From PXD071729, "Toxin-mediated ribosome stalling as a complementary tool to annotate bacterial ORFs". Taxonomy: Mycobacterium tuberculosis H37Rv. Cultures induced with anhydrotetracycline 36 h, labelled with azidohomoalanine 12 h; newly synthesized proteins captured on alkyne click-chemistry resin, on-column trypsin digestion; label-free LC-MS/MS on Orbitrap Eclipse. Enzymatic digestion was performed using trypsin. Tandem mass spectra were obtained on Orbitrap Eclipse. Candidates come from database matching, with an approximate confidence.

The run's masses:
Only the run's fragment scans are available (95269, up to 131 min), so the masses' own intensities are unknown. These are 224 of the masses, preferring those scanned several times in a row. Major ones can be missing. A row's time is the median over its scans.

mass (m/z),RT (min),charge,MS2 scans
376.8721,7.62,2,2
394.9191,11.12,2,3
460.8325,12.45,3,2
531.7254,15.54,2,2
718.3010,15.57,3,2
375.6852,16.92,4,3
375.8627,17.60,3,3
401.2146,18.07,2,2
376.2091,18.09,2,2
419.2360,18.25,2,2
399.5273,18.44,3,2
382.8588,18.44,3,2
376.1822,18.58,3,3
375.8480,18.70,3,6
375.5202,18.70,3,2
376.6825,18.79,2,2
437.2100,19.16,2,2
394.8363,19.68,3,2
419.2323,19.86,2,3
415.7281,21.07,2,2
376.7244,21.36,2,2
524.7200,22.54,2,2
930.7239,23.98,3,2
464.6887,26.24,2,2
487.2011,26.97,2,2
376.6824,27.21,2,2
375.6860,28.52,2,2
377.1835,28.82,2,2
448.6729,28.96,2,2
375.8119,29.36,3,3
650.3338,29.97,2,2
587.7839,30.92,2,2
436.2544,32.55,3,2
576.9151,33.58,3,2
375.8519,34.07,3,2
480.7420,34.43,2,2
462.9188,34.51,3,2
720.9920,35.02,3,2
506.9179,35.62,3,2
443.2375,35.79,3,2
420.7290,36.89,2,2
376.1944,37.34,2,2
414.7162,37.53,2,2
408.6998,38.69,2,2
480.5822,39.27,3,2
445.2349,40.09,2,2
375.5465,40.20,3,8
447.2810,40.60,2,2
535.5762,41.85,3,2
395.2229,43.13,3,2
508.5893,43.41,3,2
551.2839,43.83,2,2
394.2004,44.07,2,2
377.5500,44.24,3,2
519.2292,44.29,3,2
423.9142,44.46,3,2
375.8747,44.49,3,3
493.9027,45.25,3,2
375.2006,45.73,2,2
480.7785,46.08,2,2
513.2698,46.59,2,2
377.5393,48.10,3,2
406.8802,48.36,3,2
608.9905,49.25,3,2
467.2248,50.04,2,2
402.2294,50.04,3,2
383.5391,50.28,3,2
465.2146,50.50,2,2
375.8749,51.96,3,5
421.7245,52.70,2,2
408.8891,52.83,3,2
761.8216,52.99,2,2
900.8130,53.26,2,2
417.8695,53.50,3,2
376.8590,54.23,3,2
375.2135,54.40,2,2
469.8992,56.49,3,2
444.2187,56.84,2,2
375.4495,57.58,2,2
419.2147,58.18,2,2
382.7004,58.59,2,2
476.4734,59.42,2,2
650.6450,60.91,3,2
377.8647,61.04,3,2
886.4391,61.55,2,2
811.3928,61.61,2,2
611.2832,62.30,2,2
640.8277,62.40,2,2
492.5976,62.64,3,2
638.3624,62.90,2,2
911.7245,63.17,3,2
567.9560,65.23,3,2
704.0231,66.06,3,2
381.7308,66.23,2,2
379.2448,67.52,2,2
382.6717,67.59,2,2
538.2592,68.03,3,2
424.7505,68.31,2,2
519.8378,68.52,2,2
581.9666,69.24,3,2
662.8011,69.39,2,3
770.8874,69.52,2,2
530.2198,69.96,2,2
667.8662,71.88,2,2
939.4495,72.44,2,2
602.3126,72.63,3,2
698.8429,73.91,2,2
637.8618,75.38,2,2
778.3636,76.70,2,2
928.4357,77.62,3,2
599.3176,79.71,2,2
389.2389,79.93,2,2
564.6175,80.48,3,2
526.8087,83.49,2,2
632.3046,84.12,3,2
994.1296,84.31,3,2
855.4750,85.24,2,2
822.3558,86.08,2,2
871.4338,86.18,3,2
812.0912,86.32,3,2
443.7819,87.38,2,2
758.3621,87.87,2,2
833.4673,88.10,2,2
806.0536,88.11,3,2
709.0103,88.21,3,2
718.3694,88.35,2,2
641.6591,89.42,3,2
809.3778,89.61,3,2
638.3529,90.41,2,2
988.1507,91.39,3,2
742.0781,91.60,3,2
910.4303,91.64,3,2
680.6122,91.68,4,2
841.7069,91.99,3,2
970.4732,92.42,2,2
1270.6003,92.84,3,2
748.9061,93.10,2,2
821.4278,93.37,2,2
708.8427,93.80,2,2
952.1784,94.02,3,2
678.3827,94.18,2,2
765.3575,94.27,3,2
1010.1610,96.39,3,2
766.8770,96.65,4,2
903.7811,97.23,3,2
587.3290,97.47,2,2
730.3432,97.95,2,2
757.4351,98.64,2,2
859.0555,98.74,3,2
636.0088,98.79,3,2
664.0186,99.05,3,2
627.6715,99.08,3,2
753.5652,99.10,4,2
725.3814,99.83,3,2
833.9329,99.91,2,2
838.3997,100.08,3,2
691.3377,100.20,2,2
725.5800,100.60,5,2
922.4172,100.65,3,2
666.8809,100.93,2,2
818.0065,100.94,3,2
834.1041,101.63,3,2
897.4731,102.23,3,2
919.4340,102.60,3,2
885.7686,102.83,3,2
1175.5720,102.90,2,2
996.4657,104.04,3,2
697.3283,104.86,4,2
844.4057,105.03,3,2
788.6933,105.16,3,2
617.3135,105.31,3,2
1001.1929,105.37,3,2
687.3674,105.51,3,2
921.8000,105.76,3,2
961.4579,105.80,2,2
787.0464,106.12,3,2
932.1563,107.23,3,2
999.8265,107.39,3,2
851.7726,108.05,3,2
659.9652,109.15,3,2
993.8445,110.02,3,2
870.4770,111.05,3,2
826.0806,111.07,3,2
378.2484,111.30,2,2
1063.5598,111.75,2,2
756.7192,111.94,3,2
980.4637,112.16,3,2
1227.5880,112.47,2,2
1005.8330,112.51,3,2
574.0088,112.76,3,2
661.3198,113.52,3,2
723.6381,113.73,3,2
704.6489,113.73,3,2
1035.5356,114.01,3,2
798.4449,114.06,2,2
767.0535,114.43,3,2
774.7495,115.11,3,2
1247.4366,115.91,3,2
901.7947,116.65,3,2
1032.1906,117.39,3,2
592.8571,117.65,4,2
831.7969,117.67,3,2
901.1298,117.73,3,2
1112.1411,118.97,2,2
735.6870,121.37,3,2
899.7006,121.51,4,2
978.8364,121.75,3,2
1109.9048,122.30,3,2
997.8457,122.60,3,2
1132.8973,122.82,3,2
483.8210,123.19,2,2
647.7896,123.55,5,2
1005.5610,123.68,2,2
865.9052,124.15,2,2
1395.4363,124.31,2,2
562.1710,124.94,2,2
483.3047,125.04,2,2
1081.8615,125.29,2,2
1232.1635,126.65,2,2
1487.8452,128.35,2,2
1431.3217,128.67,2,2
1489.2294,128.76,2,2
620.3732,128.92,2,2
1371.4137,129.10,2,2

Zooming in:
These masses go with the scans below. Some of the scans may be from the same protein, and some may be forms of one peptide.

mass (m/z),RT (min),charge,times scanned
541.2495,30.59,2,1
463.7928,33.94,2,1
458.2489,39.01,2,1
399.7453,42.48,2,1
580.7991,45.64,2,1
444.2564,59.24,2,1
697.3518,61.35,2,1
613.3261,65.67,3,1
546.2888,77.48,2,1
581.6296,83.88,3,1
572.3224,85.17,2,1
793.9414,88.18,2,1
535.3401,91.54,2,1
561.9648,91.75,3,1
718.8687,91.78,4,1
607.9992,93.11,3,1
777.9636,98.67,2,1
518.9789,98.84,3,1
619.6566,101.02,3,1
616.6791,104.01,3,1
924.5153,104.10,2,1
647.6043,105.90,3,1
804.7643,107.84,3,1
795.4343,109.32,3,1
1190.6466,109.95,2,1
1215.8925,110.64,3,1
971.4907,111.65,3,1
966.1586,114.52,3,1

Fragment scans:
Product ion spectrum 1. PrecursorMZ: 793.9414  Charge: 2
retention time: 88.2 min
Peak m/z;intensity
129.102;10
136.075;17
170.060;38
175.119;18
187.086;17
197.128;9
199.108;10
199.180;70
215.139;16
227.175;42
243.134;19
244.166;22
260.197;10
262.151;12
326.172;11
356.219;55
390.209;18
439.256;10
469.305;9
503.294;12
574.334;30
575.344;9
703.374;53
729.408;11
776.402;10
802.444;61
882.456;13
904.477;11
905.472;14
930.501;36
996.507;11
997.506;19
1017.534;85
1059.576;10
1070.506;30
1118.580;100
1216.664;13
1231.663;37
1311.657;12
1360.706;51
Peak assignments: 1118.580 y10, 1017.534 y9, 199.180 a2, 802.444 y7, 356.219 b3, 703.374 y6, 1360.706 y12, 227.175 b2, 1231.663 y11, 930.501 y8, 574.334 y5, 243.134 int. IE, 175.119 y1, 390.209 y3, 215.139 int. LT, 262.151 y2, 503.294 y4, 197.128 int. LT-18, 469.305 b4
Likeliest peptide: IIELTSQVEALQSR, 99%

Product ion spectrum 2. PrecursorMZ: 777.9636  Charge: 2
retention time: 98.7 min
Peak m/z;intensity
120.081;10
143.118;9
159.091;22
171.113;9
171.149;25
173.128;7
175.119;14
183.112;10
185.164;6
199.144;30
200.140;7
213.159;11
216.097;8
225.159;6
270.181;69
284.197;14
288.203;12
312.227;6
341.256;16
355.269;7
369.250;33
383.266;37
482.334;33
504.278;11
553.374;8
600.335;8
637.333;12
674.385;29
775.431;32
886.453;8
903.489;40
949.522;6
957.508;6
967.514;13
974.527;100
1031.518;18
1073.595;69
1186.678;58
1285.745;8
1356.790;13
Peak assignments: 974.527 y9, 270.181 b3, 1073.595 y10, 1186.678 y11, 903.489 y8, 383.266 int. VAVL, 482.334 b5, 369.250 b4, 775.431 y7, 199.144 b2, 674.385 y6, 171.149 a2, 341.256 a4, 284.197 int. AVL, 175.119 y1, 1356.790 y13, 288.203 y2, 504.278 y4, 213.159 int. VL, 143.118 int. VA-28, 171.113 int. VA, 1285.745 y12, 600.335 y5-17, 957.508 y9-17, 312.227 int. VLV, 185.164 int. VL-28
Likeliest peptide: VVAVLVAQTGLSELR, 99%

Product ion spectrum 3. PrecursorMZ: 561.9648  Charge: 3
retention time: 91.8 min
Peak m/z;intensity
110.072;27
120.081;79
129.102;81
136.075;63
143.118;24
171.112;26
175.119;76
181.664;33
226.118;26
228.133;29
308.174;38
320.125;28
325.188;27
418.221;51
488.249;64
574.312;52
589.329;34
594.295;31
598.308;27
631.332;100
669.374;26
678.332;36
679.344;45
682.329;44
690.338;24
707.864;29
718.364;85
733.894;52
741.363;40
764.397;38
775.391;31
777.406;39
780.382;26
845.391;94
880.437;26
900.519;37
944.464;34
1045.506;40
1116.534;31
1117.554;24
Peak assignments: 845.391 y7, 129.102 a2, 175.119 y1, 488.249 y4, 136.075 immonium Y, 679.344 y13^2+, 682.329 y6, 1045.506 y9, 764.397 y15^2+, 944.464 y8, 1116.534 y10, 594.295 y11^2+, 707.864 y14^2+, 228.133 int. LGG, 110.072 immonium H, 171.112 int. LG, 143.118 int. LG-28
Likeliest peptide: GVLGGLAATVYGHPSER, 99%

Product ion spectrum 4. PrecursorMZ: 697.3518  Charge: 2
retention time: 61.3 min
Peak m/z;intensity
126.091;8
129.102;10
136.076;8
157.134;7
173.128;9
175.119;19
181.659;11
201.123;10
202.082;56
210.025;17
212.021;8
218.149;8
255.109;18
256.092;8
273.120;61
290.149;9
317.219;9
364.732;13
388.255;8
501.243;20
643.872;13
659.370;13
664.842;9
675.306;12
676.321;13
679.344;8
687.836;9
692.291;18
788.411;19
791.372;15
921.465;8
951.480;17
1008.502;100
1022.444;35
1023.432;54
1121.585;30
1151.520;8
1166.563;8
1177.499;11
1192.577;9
Peak assignments: 1008.502 y10, 273.120 b3, 202.082 b2, 1121.585 y11, 788.411 y8, 255.109 b3-18, 951.480 y9, 659.370 y7, 201.123 y2-17, 129.102 y1-18, 317.219 y3, 256.092 b3-17, 136.076 immonium Y, 388.255 y4, 218.149 y2
Likeliest peptide: NSAIGYEEAAAVAK, 99%

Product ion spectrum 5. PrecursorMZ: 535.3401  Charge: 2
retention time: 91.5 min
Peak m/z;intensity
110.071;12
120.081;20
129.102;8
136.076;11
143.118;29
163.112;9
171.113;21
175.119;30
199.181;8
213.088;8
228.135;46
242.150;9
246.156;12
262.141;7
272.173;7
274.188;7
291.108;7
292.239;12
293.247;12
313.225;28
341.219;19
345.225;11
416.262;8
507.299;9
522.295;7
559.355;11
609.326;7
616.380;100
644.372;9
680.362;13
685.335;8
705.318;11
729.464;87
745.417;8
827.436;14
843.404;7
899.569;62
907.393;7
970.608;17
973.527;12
Peak assignments: 616.380 y6, 729.464 y7, 899.569 y9, 228.135 b3, 175.119 y1, 143.118 a2, 313.225 a4, 171.113 b2, 341.219 b4, 970.608 y10, 345.225 y3, 559.355 y5, 242.150 int. AGL
Likeliest peptide: VAGLIGTIGIR, 99%

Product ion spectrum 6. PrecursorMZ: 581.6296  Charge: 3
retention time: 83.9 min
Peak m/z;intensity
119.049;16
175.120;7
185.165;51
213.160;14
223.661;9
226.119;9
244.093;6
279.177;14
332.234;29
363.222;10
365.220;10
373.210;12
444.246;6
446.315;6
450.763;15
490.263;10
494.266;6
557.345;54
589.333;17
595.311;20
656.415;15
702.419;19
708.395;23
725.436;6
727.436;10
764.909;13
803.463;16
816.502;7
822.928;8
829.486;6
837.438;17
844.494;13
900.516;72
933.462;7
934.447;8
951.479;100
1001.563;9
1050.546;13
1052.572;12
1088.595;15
Peak assignments: 373.210 y3, 727.436 y7, 444.246 y4
Likeliest peptide: GAC[Carbamidomethyl]AQVNSDLGLLAPEK, 60%; something else, 40%

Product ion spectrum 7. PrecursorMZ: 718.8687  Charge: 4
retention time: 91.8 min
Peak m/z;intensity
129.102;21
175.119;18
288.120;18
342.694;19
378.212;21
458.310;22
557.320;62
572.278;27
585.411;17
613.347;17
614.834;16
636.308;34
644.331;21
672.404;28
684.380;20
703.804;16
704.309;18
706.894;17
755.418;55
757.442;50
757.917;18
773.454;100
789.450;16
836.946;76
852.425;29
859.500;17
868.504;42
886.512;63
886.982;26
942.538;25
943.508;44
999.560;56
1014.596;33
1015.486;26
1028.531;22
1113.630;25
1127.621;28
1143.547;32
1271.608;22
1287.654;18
Peak assignments: 557.320 y11^2+, 999.560 y10-17, 1113.630 y11, 458.310 y4, 175.119 y1, 288.120 b3, 706.894 y14^2+, 789.450 y7, 614.834 y12^2+
Likeliest peptide: ATDVAPTDAGGQQFTAIDPAGVGHHIGIR, 90%

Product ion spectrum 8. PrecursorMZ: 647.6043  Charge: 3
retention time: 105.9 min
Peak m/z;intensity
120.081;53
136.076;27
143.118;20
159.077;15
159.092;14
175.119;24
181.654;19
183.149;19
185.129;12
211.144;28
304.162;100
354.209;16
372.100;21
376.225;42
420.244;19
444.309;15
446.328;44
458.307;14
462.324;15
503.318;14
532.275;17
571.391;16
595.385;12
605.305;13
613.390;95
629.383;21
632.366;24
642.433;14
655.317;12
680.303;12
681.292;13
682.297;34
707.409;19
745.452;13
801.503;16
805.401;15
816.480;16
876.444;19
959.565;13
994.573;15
Peak assignments: nothing assigned
Likeliest peptide: not identified

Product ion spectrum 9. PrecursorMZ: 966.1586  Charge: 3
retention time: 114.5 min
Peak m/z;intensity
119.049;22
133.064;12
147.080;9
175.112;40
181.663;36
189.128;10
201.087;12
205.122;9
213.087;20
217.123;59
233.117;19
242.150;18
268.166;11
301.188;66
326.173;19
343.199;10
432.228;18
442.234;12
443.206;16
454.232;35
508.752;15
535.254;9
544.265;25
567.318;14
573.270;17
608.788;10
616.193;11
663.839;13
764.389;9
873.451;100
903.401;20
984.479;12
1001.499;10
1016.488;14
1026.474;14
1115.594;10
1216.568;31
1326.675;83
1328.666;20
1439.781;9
Peak assignments: 873.451 y9, 1326.675 y13, 301.188 y3, 454.232 int. QLPD, 1216.568 b12, 903.401 b9, 213.087 int. PD, 326.173 int. LPD, 432.228 y4, 242.150 int. IQ, 573.270 int. PGSSIM, 1016.488 b10, 663.839 y13^2+, 984.479 y10-17, 201.087 int. AE, 268.166 int. GPL, 343.199 int. TGLA, 1001.499 y10
Likeliest peptide: WM[Oxidation]GSGPLTGLAEIQLPDLQPGSSIMPGK, 90%

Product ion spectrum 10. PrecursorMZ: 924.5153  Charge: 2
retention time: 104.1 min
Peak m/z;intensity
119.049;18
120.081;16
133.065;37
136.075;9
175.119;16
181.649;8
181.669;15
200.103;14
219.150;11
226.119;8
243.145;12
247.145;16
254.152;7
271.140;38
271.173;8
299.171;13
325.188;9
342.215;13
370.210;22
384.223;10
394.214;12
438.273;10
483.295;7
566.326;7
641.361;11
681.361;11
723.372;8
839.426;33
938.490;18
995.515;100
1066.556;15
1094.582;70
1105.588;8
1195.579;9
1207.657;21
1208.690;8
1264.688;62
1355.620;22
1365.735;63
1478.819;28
Peak assignments: 995.515 y9, 1094.582 y10, 1365.735 y13, 1264.688 y12, 271.140 b4, 839.426 y7, 1478.819 y14, 370.210 b5, 1207.657 y11, 938.490 y8, 175.119 y1, 200.103 b3, 299.171 int. AGAV, 342.215 a5, 243.145 a4, 641.361 b8, 681.361 y5, 136.075 immonium Y, 271.173 y2-17, 483.295 b6, 566.326 b7-18
Likeliest peptide: AAGAVLTGLVGVSAYETLR, 99%

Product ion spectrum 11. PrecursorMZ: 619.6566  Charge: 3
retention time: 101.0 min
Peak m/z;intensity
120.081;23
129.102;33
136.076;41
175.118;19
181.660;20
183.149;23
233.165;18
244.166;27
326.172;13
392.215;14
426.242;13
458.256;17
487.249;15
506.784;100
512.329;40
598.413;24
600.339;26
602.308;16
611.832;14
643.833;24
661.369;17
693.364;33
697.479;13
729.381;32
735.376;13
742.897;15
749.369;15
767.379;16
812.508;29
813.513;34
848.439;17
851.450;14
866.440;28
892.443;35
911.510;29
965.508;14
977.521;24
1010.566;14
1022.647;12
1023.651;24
Peak assignments: 136.076 immonium Y, 892.443 y7, 129.102 y1-18, 729.381 y6, 866.440 b8, 244.166 y2, 600.339 y5, 183.149 a2, 848.439 b8-18, 767.379 b7, 487.249 y4, 749.369 b7-18, 965.508 b9
Likeliest peptide: LPWPDGTVVYELDQPK, 90%

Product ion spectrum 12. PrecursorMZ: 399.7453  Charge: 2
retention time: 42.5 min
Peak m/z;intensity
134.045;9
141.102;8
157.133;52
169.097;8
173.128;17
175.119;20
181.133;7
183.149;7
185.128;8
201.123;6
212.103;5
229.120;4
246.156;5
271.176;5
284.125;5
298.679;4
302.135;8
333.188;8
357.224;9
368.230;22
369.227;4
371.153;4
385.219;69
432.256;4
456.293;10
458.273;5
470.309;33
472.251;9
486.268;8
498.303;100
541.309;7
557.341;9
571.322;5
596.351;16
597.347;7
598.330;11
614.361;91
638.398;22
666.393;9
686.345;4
Peak assignments: 614.361 y6, 157.133 a2, 368.230 y3-17, 175.119 y1, 596.351 y6-18, 456.293 y4, 557.341 y5, 185.128 b2, 271.176 y2-17, 298.679 y6-18^2+
Likeliest peptide: ALGTAPIR, 99%

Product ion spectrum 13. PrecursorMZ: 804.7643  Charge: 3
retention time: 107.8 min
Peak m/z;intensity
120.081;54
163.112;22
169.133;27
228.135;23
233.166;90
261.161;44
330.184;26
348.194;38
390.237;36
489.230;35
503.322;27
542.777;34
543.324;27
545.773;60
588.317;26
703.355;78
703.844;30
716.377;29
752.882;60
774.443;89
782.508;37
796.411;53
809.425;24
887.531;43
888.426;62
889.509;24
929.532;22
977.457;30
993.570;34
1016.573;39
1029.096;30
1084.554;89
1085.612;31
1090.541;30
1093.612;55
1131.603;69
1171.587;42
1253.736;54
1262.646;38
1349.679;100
Peak assignments: nothing assigned
Likeliest peptide: none found

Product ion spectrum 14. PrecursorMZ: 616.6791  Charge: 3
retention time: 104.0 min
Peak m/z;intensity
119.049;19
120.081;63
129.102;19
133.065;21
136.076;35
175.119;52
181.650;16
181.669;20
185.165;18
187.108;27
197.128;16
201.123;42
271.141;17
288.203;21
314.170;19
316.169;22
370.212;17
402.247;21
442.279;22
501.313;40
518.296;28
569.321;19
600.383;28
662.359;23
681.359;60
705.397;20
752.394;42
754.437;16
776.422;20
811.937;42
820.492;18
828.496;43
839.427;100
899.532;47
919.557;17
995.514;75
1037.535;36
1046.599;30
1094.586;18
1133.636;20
The same neutral mass as scan 10, at another charge and at about the same time. Recurring here: scan 10's b4, b5, y1, y5, y7, y9 and y10.
Peak assignments: 839.427 y7, 995.514 y9, 681.359 y5, 175.119 y1, 752.394 y6, 136.076 immonium Y, 518.296 y4, 288.203 y2, 569.321 y17^3+, 1094.586 y10, 271.141 b4, 370.212 b5
Likeliest peptide: AAGAVLTGLVGVSAYETLR, 99%

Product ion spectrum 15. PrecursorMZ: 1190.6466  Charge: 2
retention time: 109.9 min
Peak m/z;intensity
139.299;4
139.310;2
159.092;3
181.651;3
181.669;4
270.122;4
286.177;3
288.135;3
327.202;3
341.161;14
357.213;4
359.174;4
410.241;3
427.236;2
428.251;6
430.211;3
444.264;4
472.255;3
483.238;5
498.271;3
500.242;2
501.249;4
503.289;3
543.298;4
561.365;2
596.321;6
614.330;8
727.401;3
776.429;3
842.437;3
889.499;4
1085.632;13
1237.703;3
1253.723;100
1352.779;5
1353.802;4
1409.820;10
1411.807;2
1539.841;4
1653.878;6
Peak assignments: 1253.723 y12, 341.161 b3-18, 1085.632 y10, 1409.820 y14, 614.330 b6, 596.321 b6-18, 1653.878 y16, 1352.779 y13, 357.213 int. TAIA, 359.174 b3, 889.499 y8, 270.122 b2-18, 543.298 b5, 776.429 y7, 159.092 immonium W, 327.202 int. AIAA, 842.437 b8, 288.135 b2, 286.177 int. TAI, 727.401 b7, 503.289 y4, 472.255 b4
Likeliest peptide: WTAIAAIDEGVPAPVLTTALQSR, 99%

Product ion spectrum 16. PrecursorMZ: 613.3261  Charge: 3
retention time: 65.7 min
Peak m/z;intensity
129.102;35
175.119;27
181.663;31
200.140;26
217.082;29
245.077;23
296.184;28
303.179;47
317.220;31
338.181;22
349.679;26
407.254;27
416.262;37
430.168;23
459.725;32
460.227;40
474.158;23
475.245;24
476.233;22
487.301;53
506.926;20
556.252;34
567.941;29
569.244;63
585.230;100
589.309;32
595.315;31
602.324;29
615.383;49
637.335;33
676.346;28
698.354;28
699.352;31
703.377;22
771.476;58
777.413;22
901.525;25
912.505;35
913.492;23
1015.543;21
Peak assignments: 771.476 y8, 615.383 y6, 460.227 b8-18^2+ iso1, 129.102 y1-18, 459.725 b8-18^2+, 589.309 b5-17, 317.220 y3, 676.346 b6-17, 200.140 a2, 475.245 b4-18, 338.181 b3-18, 476.233 b4-17, 1015.543 y10
Likeliest peptide: QVQHLSQDEGVNLAGIK at M+2, 90%

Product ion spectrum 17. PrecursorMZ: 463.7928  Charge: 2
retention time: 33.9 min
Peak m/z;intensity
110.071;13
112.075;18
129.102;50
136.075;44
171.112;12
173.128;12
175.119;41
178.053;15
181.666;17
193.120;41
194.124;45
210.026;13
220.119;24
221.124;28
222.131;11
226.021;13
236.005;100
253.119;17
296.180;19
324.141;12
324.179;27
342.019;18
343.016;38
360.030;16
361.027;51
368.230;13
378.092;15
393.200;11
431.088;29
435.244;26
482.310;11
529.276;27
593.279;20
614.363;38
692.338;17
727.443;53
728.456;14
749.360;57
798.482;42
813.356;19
Peak assignments: 727.443 y7, 798.482 y8, 175.119 y1, 614.363 y6, 368.230 y3-17
Likeliest peptide: KALGTAPIR, 99%

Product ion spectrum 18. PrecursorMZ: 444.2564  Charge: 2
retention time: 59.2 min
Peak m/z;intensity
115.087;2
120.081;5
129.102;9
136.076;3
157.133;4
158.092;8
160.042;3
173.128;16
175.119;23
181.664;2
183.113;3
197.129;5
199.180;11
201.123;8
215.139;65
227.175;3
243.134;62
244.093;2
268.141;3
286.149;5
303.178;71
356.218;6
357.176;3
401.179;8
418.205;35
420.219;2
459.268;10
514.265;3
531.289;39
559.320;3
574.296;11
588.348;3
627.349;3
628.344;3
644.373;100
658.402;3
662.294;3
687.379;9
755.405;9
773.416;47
Peak assignments: 303.178 y2, 531.289 y4, 418.205 y3, 175.119 y1, 173.128 a2, 201.123 b2, 158.092 y1-17, 401.179 y3-17, 286.149 y2-17, 514.265 y4-17, 357.176 int. LDQ, 183.113 b2-18
Likeliest peptide: VTRLDQR, 95%

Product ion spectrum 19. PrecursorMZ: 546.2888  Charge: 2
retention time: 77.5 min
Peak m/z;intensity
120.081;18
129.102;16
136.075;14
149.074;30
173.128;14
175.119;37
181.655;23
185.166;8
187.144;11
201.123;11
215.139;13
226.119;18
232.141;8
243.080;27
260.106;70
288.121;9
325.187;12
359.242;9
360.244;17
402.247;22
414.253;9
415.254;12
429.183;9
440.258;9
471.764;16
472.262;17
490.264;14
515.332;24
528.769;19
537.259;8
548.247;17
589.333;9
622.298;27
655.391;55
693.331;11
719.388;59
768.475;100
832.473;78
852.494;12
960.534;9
Peak assignments: 768.475 y8-64, 832.473 y8, 260.106 b2, 719.388 y7, 655.391 y7-64, 175.119 y1, 243.080 b2-17, 515.332 y5, 402.247 y4, 960.534 y9, 232.141 y2
Likeliest peptide: MQLGM[Oxidation]IGLGR, 99%

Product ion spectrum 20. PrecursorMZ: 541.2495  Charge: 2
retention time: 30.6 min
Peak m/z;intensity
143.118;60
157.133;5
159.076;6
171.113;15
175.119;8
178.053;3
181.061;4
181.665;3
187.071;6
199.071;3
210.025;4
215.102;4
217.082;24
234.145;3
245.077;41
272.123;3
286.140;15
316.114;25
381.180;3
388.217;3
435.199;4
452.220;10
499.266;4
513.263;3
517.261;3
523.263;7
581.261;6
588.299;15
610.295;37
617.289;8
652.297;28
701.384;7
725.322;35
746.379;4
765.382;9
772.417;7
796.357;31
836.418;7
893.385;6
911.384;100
Peak assignments: 911.384 y8, 143.118 a2, 610.295 y5, 725.322 y6, 796.357 y7, 171.113 b2, 286.140 b3, 452.220 y3, 175.119 y1, 523.263 y4, 159.076 int. SA, 187.071 int. DA, 215.102 int. VD, 435.199 y3-17
Likeliest peptide: AVDADSANYR, 99%

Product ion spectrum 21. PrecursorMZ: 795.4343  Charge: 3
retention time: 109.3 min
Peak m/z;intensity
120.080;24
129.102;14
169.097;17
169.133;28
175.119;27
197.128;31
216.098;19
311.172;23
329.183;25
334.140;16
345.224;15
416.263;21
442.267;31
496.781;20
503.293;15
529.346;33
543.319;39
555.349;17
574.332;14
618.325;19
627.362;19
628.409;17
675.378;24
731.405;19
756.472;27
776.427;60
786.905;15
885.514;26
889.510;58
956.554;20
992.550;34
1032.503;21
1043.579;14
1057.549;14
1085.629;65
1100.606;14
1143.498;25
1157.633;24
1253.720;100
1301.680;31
Against scan 15, the neutral mass is about 4.00 Da heavier. The peaks in common include scan 15's y4, y7, y8, y10 and y12. Moved by the same mass: scan 15's b6 to 618.325, b7 to 731.405.
Peak assignments: 1253.720 y12, 1085.629 y10, 776.427 y7, 889.510 y8, 543.319 y10^2+, 197.128 int. VP, 169.133 int. VP-28, 175.119 y1, 329.183 int. LQS, 675.378 y6, 311.172 int. LQS-18, 1032.503 b10, 618.325 b6, 731.405 b7, 216.098 int. QS, 627.362 y12^2+, 169.097 int. PA, 503.293 y4, 574.332 y5
Likeliest peptide: W[Trp->Kynurenin]TAIAAIDEGVPAPVLTTALQSR, 80%; something else, 20%

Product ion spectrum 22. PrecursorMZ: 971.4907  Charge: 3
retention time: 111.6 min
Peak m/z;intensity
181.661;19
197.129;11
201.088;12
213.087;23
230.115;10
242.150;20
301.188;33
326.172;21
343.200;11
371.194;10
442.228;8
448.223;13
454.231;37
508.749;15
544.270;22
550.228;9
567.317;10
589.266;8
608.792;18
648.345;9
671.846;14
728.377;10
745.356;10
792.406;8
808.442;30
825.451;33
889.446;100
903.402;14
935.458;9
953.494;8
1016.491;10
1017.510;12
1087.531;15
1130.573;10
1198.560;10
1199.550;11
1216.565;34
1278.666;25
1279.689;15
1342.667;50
Against scan 9, the neutral mass is about 16.00 Da heavier. The peaks in common include scan 9's b9, b10, b12 and y3. Moved by the same mass, divided by the ion's charge: that scan's y4 to 448.223, y9 to 889.446, y10 to 1017.510, y13 to 1342.667, y13^2+ to 671.846.
Peak assignments: 889.446 y9, 1342.667 y13, 454.231 int. QLPD, 1216.565 b12, 825.451 y9-64, 301.188 y3, 1278.666 y13-64, 213.087 int. PD, 544.270 y5-17, 326.172 int. LPD, 242.150 int. IQ, 1087.531 b11, 903.402 b9, 671.846 y13^2+, 448.223 y4, 1017.510 y10, 201.088 int. AE, 343.200 int. TGLA, 1130.573 y11, 1016.491 b10, 1198.560 b12-18, 371.194 int. EIQ, 728.377 y14^2+, 648.345 y6, 792.406 y8, 589.266 int. PGSSIM[Oxidation], 442.228 int. AEIQ
Likeliest peptide: WM[Oxidation]GSGPLTGLAEIQLPDLQPGSSIM[Oxidation]PGK, 90%

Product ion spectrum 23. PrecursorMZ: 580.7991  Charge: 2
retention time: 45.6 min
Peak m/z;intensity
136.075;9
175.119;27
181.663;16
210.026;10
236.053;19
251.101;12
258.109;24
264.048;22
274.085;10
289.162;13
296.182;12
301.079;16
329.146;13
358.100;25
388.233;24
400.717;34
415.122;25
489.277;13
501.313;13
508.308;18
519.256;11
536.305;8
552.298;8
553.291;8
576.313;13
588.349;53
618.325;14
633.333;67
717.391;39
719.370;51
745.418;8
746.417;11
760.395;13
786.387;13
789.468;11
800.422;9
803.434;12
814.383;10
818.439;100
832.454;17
Peak assignments: 719.370 y7, 175.119 y1, 258.109 b3, 832.454 y8, 618.325 y6, 329.146 b4, 519.256 y5, 800.422 b9
Likeliest peptide: AADAITVSAADR, 99%

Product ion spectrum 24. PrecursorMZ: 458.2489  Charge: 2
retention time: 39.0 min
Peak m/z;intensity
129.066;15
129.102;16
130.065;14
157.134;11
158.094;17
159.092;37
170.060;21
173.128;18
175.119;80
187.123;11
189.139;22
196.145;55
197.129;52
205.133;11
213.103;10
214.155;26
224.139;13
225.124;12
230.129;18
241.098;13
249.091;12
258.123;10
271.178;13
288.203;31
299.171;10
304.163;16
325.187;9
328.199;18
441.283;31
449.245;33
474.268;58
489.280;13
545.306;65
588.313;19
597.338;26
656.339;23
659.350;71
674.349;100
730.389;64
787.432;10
Peak assignments: 674.349 y6, 175.119 y1, 545.306 y5, 474.268 y4, 449.245 parent-18^2+, 214.155 a2, 656.339 y6-18, 158.094 y1-17, 304.163 y2, 129.066 int. AG, 224.139 b2-18, 225.124 b2-17, 787.432 y7
Likeliest peptide: QIEAGIER, 99%

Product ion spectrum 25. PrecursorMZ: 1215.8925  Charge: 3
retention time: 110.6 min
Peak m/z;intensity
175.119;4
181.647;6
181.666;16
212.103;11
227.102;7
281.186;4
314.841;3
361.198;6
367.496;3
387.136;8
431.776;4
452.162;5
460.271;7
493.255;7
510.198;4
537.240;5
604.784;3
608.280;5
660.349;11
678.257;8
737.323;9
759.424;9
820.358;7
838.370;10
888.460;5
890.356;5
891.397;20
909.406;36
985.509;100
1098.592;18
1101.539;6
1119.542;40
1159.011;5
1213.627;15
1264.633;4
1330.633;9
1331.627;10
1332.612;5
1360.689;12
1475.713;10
Peak assignments: 985.509 y8, 1119.542 b11, 909.406 b9, 891.397 b9-18, 1098.592 y9, 1213.627 y10, 1360.689 y11, 660.349 y5, 212.103 int. PN, 1331.627 b13 iso1, 1475.713 y12, 838.370 b8, 1330.633 b13, 737.323 b7, 759.424 y6, 678.257 int. PEC[Carbamidomethyl]YQ, 387.136 int. PEC[Carbamidomethyl], 227.102 int. PE, 820.358 b8-18, 493.255 y8^2+, 460.271 y3, 1101.539 b11-18, 361.198 y2, 537.240 b5, 888.460 y7, 452.162 int. C[Carbamidomethyl]YQ, 608.280 b6, 175.119 y1
Likeliest peptide: VQHGDAETAPLPNPEC[Carbamidomethyl]YQYDFDIPEVAEVWR, 99%

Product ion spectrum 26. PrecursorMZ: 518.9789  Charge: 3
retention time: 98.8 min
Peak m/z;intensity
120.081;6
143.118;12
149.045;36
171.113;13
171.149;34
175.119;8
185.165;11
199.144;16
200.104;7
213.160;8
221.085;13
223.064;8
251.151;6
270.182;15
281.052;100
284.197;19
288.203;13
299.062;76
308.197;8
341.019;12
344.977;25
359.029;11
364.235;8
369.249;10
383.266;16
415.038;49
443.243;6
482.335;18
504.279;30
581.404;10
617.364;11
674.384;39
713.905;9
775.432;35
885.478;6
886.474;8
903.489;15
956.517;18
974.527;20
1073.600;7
The same neutral mass as scan 2, in a different charge state and at about the same time. The peaks in common include scan 2's y1, y2, y4, y6, y7, y8, y9 and y10.
Peak assignments: 674.384 y6, 775.432 y7, 171.149 a2, 504.279 y4, 974.527 y9, 284.197 int. AVL, 956.517 y9-18, 482.335 b5, 199.144 b2, 383.266 int. VAVL, 270.182 b3, 903.489 y8, 171.113 int. VA, 288.203 y2, 143.118 int. VA-28, 185.165 int. VL-28, 617.364 y5, 369.249 b4, 581.404 b6, 175.119 y1, 886.474 y8-17, 213.160 int. VL, 1073.600 y10, 200.104 int. AQ, 443.243 y8-18^2+, 885.478 y8-18
Likeliest peptide: VVAVLVAQTGLSELR, 99%

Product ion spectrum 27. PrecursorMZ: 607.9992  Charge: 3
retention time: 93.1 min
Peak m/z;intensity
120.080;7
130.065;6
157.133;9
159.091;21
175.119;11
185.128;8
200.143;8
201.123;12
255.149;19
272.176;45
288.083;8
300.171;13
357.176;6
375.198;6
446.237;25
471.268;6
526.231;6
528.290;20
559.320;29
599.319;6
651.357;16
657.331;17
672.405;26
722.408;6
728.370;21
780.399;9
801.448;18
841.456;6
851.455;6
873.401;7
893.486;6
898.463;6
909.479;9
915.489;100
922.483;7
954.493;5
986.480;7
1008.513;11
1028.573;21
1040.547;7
Peak assignments: 728.370 y7, 528.290 y5, 657.331 y6, 175.119 y1, 157.133 a2, 185.128 b2, 1040.547 y11, 841.456 y8, 471.268 y4
Likeliest peptide: LAALADQVGAALAEGPAQR, 90%
Looks chimeric with: WLNELIAAER [z=2] - 300.171 b2, 375.198 y3, 446.237 y4, 559.320 y5, 672.405 y6, 801.448 y7, 915.489 y8, 1028.573 y9

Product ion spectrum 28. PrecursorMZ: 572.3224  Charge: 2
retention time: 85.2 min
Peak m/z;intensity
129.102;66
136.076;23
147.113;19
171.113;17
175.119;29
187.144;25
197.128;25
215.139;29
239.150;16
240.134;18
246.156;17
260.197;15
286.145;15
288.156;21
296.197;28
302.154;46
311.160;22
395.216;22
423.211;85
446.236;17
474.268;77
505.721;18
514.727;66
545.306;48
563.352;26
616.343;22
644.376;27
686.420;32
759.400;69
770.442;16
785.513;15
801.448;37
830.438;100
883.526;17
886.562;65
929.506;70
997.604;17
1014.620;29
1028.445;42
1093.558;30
Peak assignments: 830.438 y8, 929.506 y9, 759.400 y7, 545.306 y5, 175.119 y1, 215.139 b2, 296.197 b3-18, 644.376 y6, 197.128 b2-18, 187.144 a2, 446.236 y4, 246.156 y2
Likeliest peptide: LTVADVVAEAR, 99%
Looks chimeric with: REHPTYEDIVGLER [z=3] - 423.211 b3, 474.268 y4, 686.420 y6, 801.448 y7, 1028.445 b8, 1093.558 y9

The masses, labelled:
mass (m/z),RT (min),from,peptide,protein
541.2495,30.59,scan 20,AVDADSANYR,fumC
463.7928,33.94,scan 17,KALGTAPIR,Rv1993c
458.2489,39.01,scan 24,QIEAGIER,fumC
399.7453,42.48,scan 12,ALGTAPIR,Rv1993c
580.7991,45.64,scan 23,AADAITVSAADR,murE
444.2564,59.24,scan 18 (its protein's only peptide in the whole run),VTRLDQR,Uncharacterized protein (A0A2I7W6N0) (rests on one peptide)
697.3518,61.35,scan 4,NSAIGYEEAAAVAK,fumC
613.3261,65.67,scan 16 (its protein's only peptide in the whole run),QVQHLSQDEGVNLAGIK at M+2,hspR (rests on one peptide)
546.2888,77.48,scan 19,MQLGM[Oxidation]IGLGR,gnd2
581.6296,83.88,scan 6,GAC[Carbamidomethyl]AQVNSDLGLLAPEK (uncertain),"fumC, if the peptide is right"
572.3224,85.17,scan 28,LTVADVVAEAR,Rv1993c
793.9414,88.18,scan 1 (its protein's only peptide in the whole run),IIELTSQVEALQSR,hspR (rests on one peptide)
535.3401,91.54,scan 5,VAGLIGTIGIR,murE
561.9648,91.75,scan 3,GVLGGLAATVYGHPSER,murE
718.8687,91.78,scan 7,ATDVAPTDAGGQQFTAIDPAGVGHHIGIR,murE
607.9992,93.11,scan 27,LAALADQVGAALAEGPAQR,murE
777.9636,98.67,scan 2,VVAVLVAQTGLSELR,fumC
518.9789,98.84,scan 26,VVAVLVAQTGLSELR,fumC
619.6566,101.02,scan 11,LPWPDGTVVYELDQPK,Rv3767c
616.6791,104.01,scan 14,AAGAVLTGLVGVSAYETLR,Rv1993c
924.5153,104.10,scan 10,AAGAVLTGLVGVSAYETLR,Rv1993c
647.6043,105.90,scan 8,unknown,-
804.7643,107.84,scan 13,unknown,-
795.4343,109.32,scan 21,W[Trp->Kynurenin]TAIAAIDEGVPAPVLTTALQSR (uncertain),"gnd2, if the peptide is right"
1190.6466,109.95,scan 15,WTAIAAIDEGVPAPVLTTALQSR,gnd2
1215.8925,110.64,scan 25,VQHGDAETAPLPNPEC[Carbamidomethyl]YQYDFDIPEVAEVWR,gnd2
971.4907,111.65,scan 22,WM[Oxidation]GSGPLTGLAEIQLPDLQPGSSIM[Oxidation]PGK,fumC
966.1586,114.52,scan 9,WM[Oxidation]GSGPLTGLAEIQLPDLQPGSSIMPGK,fumC

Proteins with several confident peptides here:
- Scans 1 and 16: 2 peptides of Probable heat shock protein transcriptional repressor HspR (MerR family) (hspR, O06302). These scans cover residues 60-76 and 78-91 of its 126 residues.
- Scans 2, 4, 9, 20, 22, 24 and 26: 5 peptides of Fumarate hydratase class II (fumC, P9WN93). These scans cover residues 2-11, 206-213, 245-259, 297-324 and 413-426 of its 474 residues. Scan 6 may belong here too.
- Scans 3, 5, 7, 23 and 27: 5 peptides of UDP-N-acetylmuramoyl-L-alanyl-D-glutamate--2,6-diaminopimelate ligase (murE, P9WJL3). These scans cover residues 36-54, 129-145, 174-184, 293-304 and 310-338 of its 535 residues.
- Scans 10, 12, 14, 17 and 28: 4 peptides of Uncharacterized protein Rv1993c (Rv1993c, P9WLP5). These scans cover residues 10-37 and 63-73 of its 90 residues.
- Scans 15, 19 and 25: 3 peptides of Probable 6-phosphogluconate dehydrogenase,decarboxylating Gnd2 (gnd2, O06574). These scans cover residues 1-10, 220-250 and 288-310 of its 340 residues. Scan 21 may belong here too.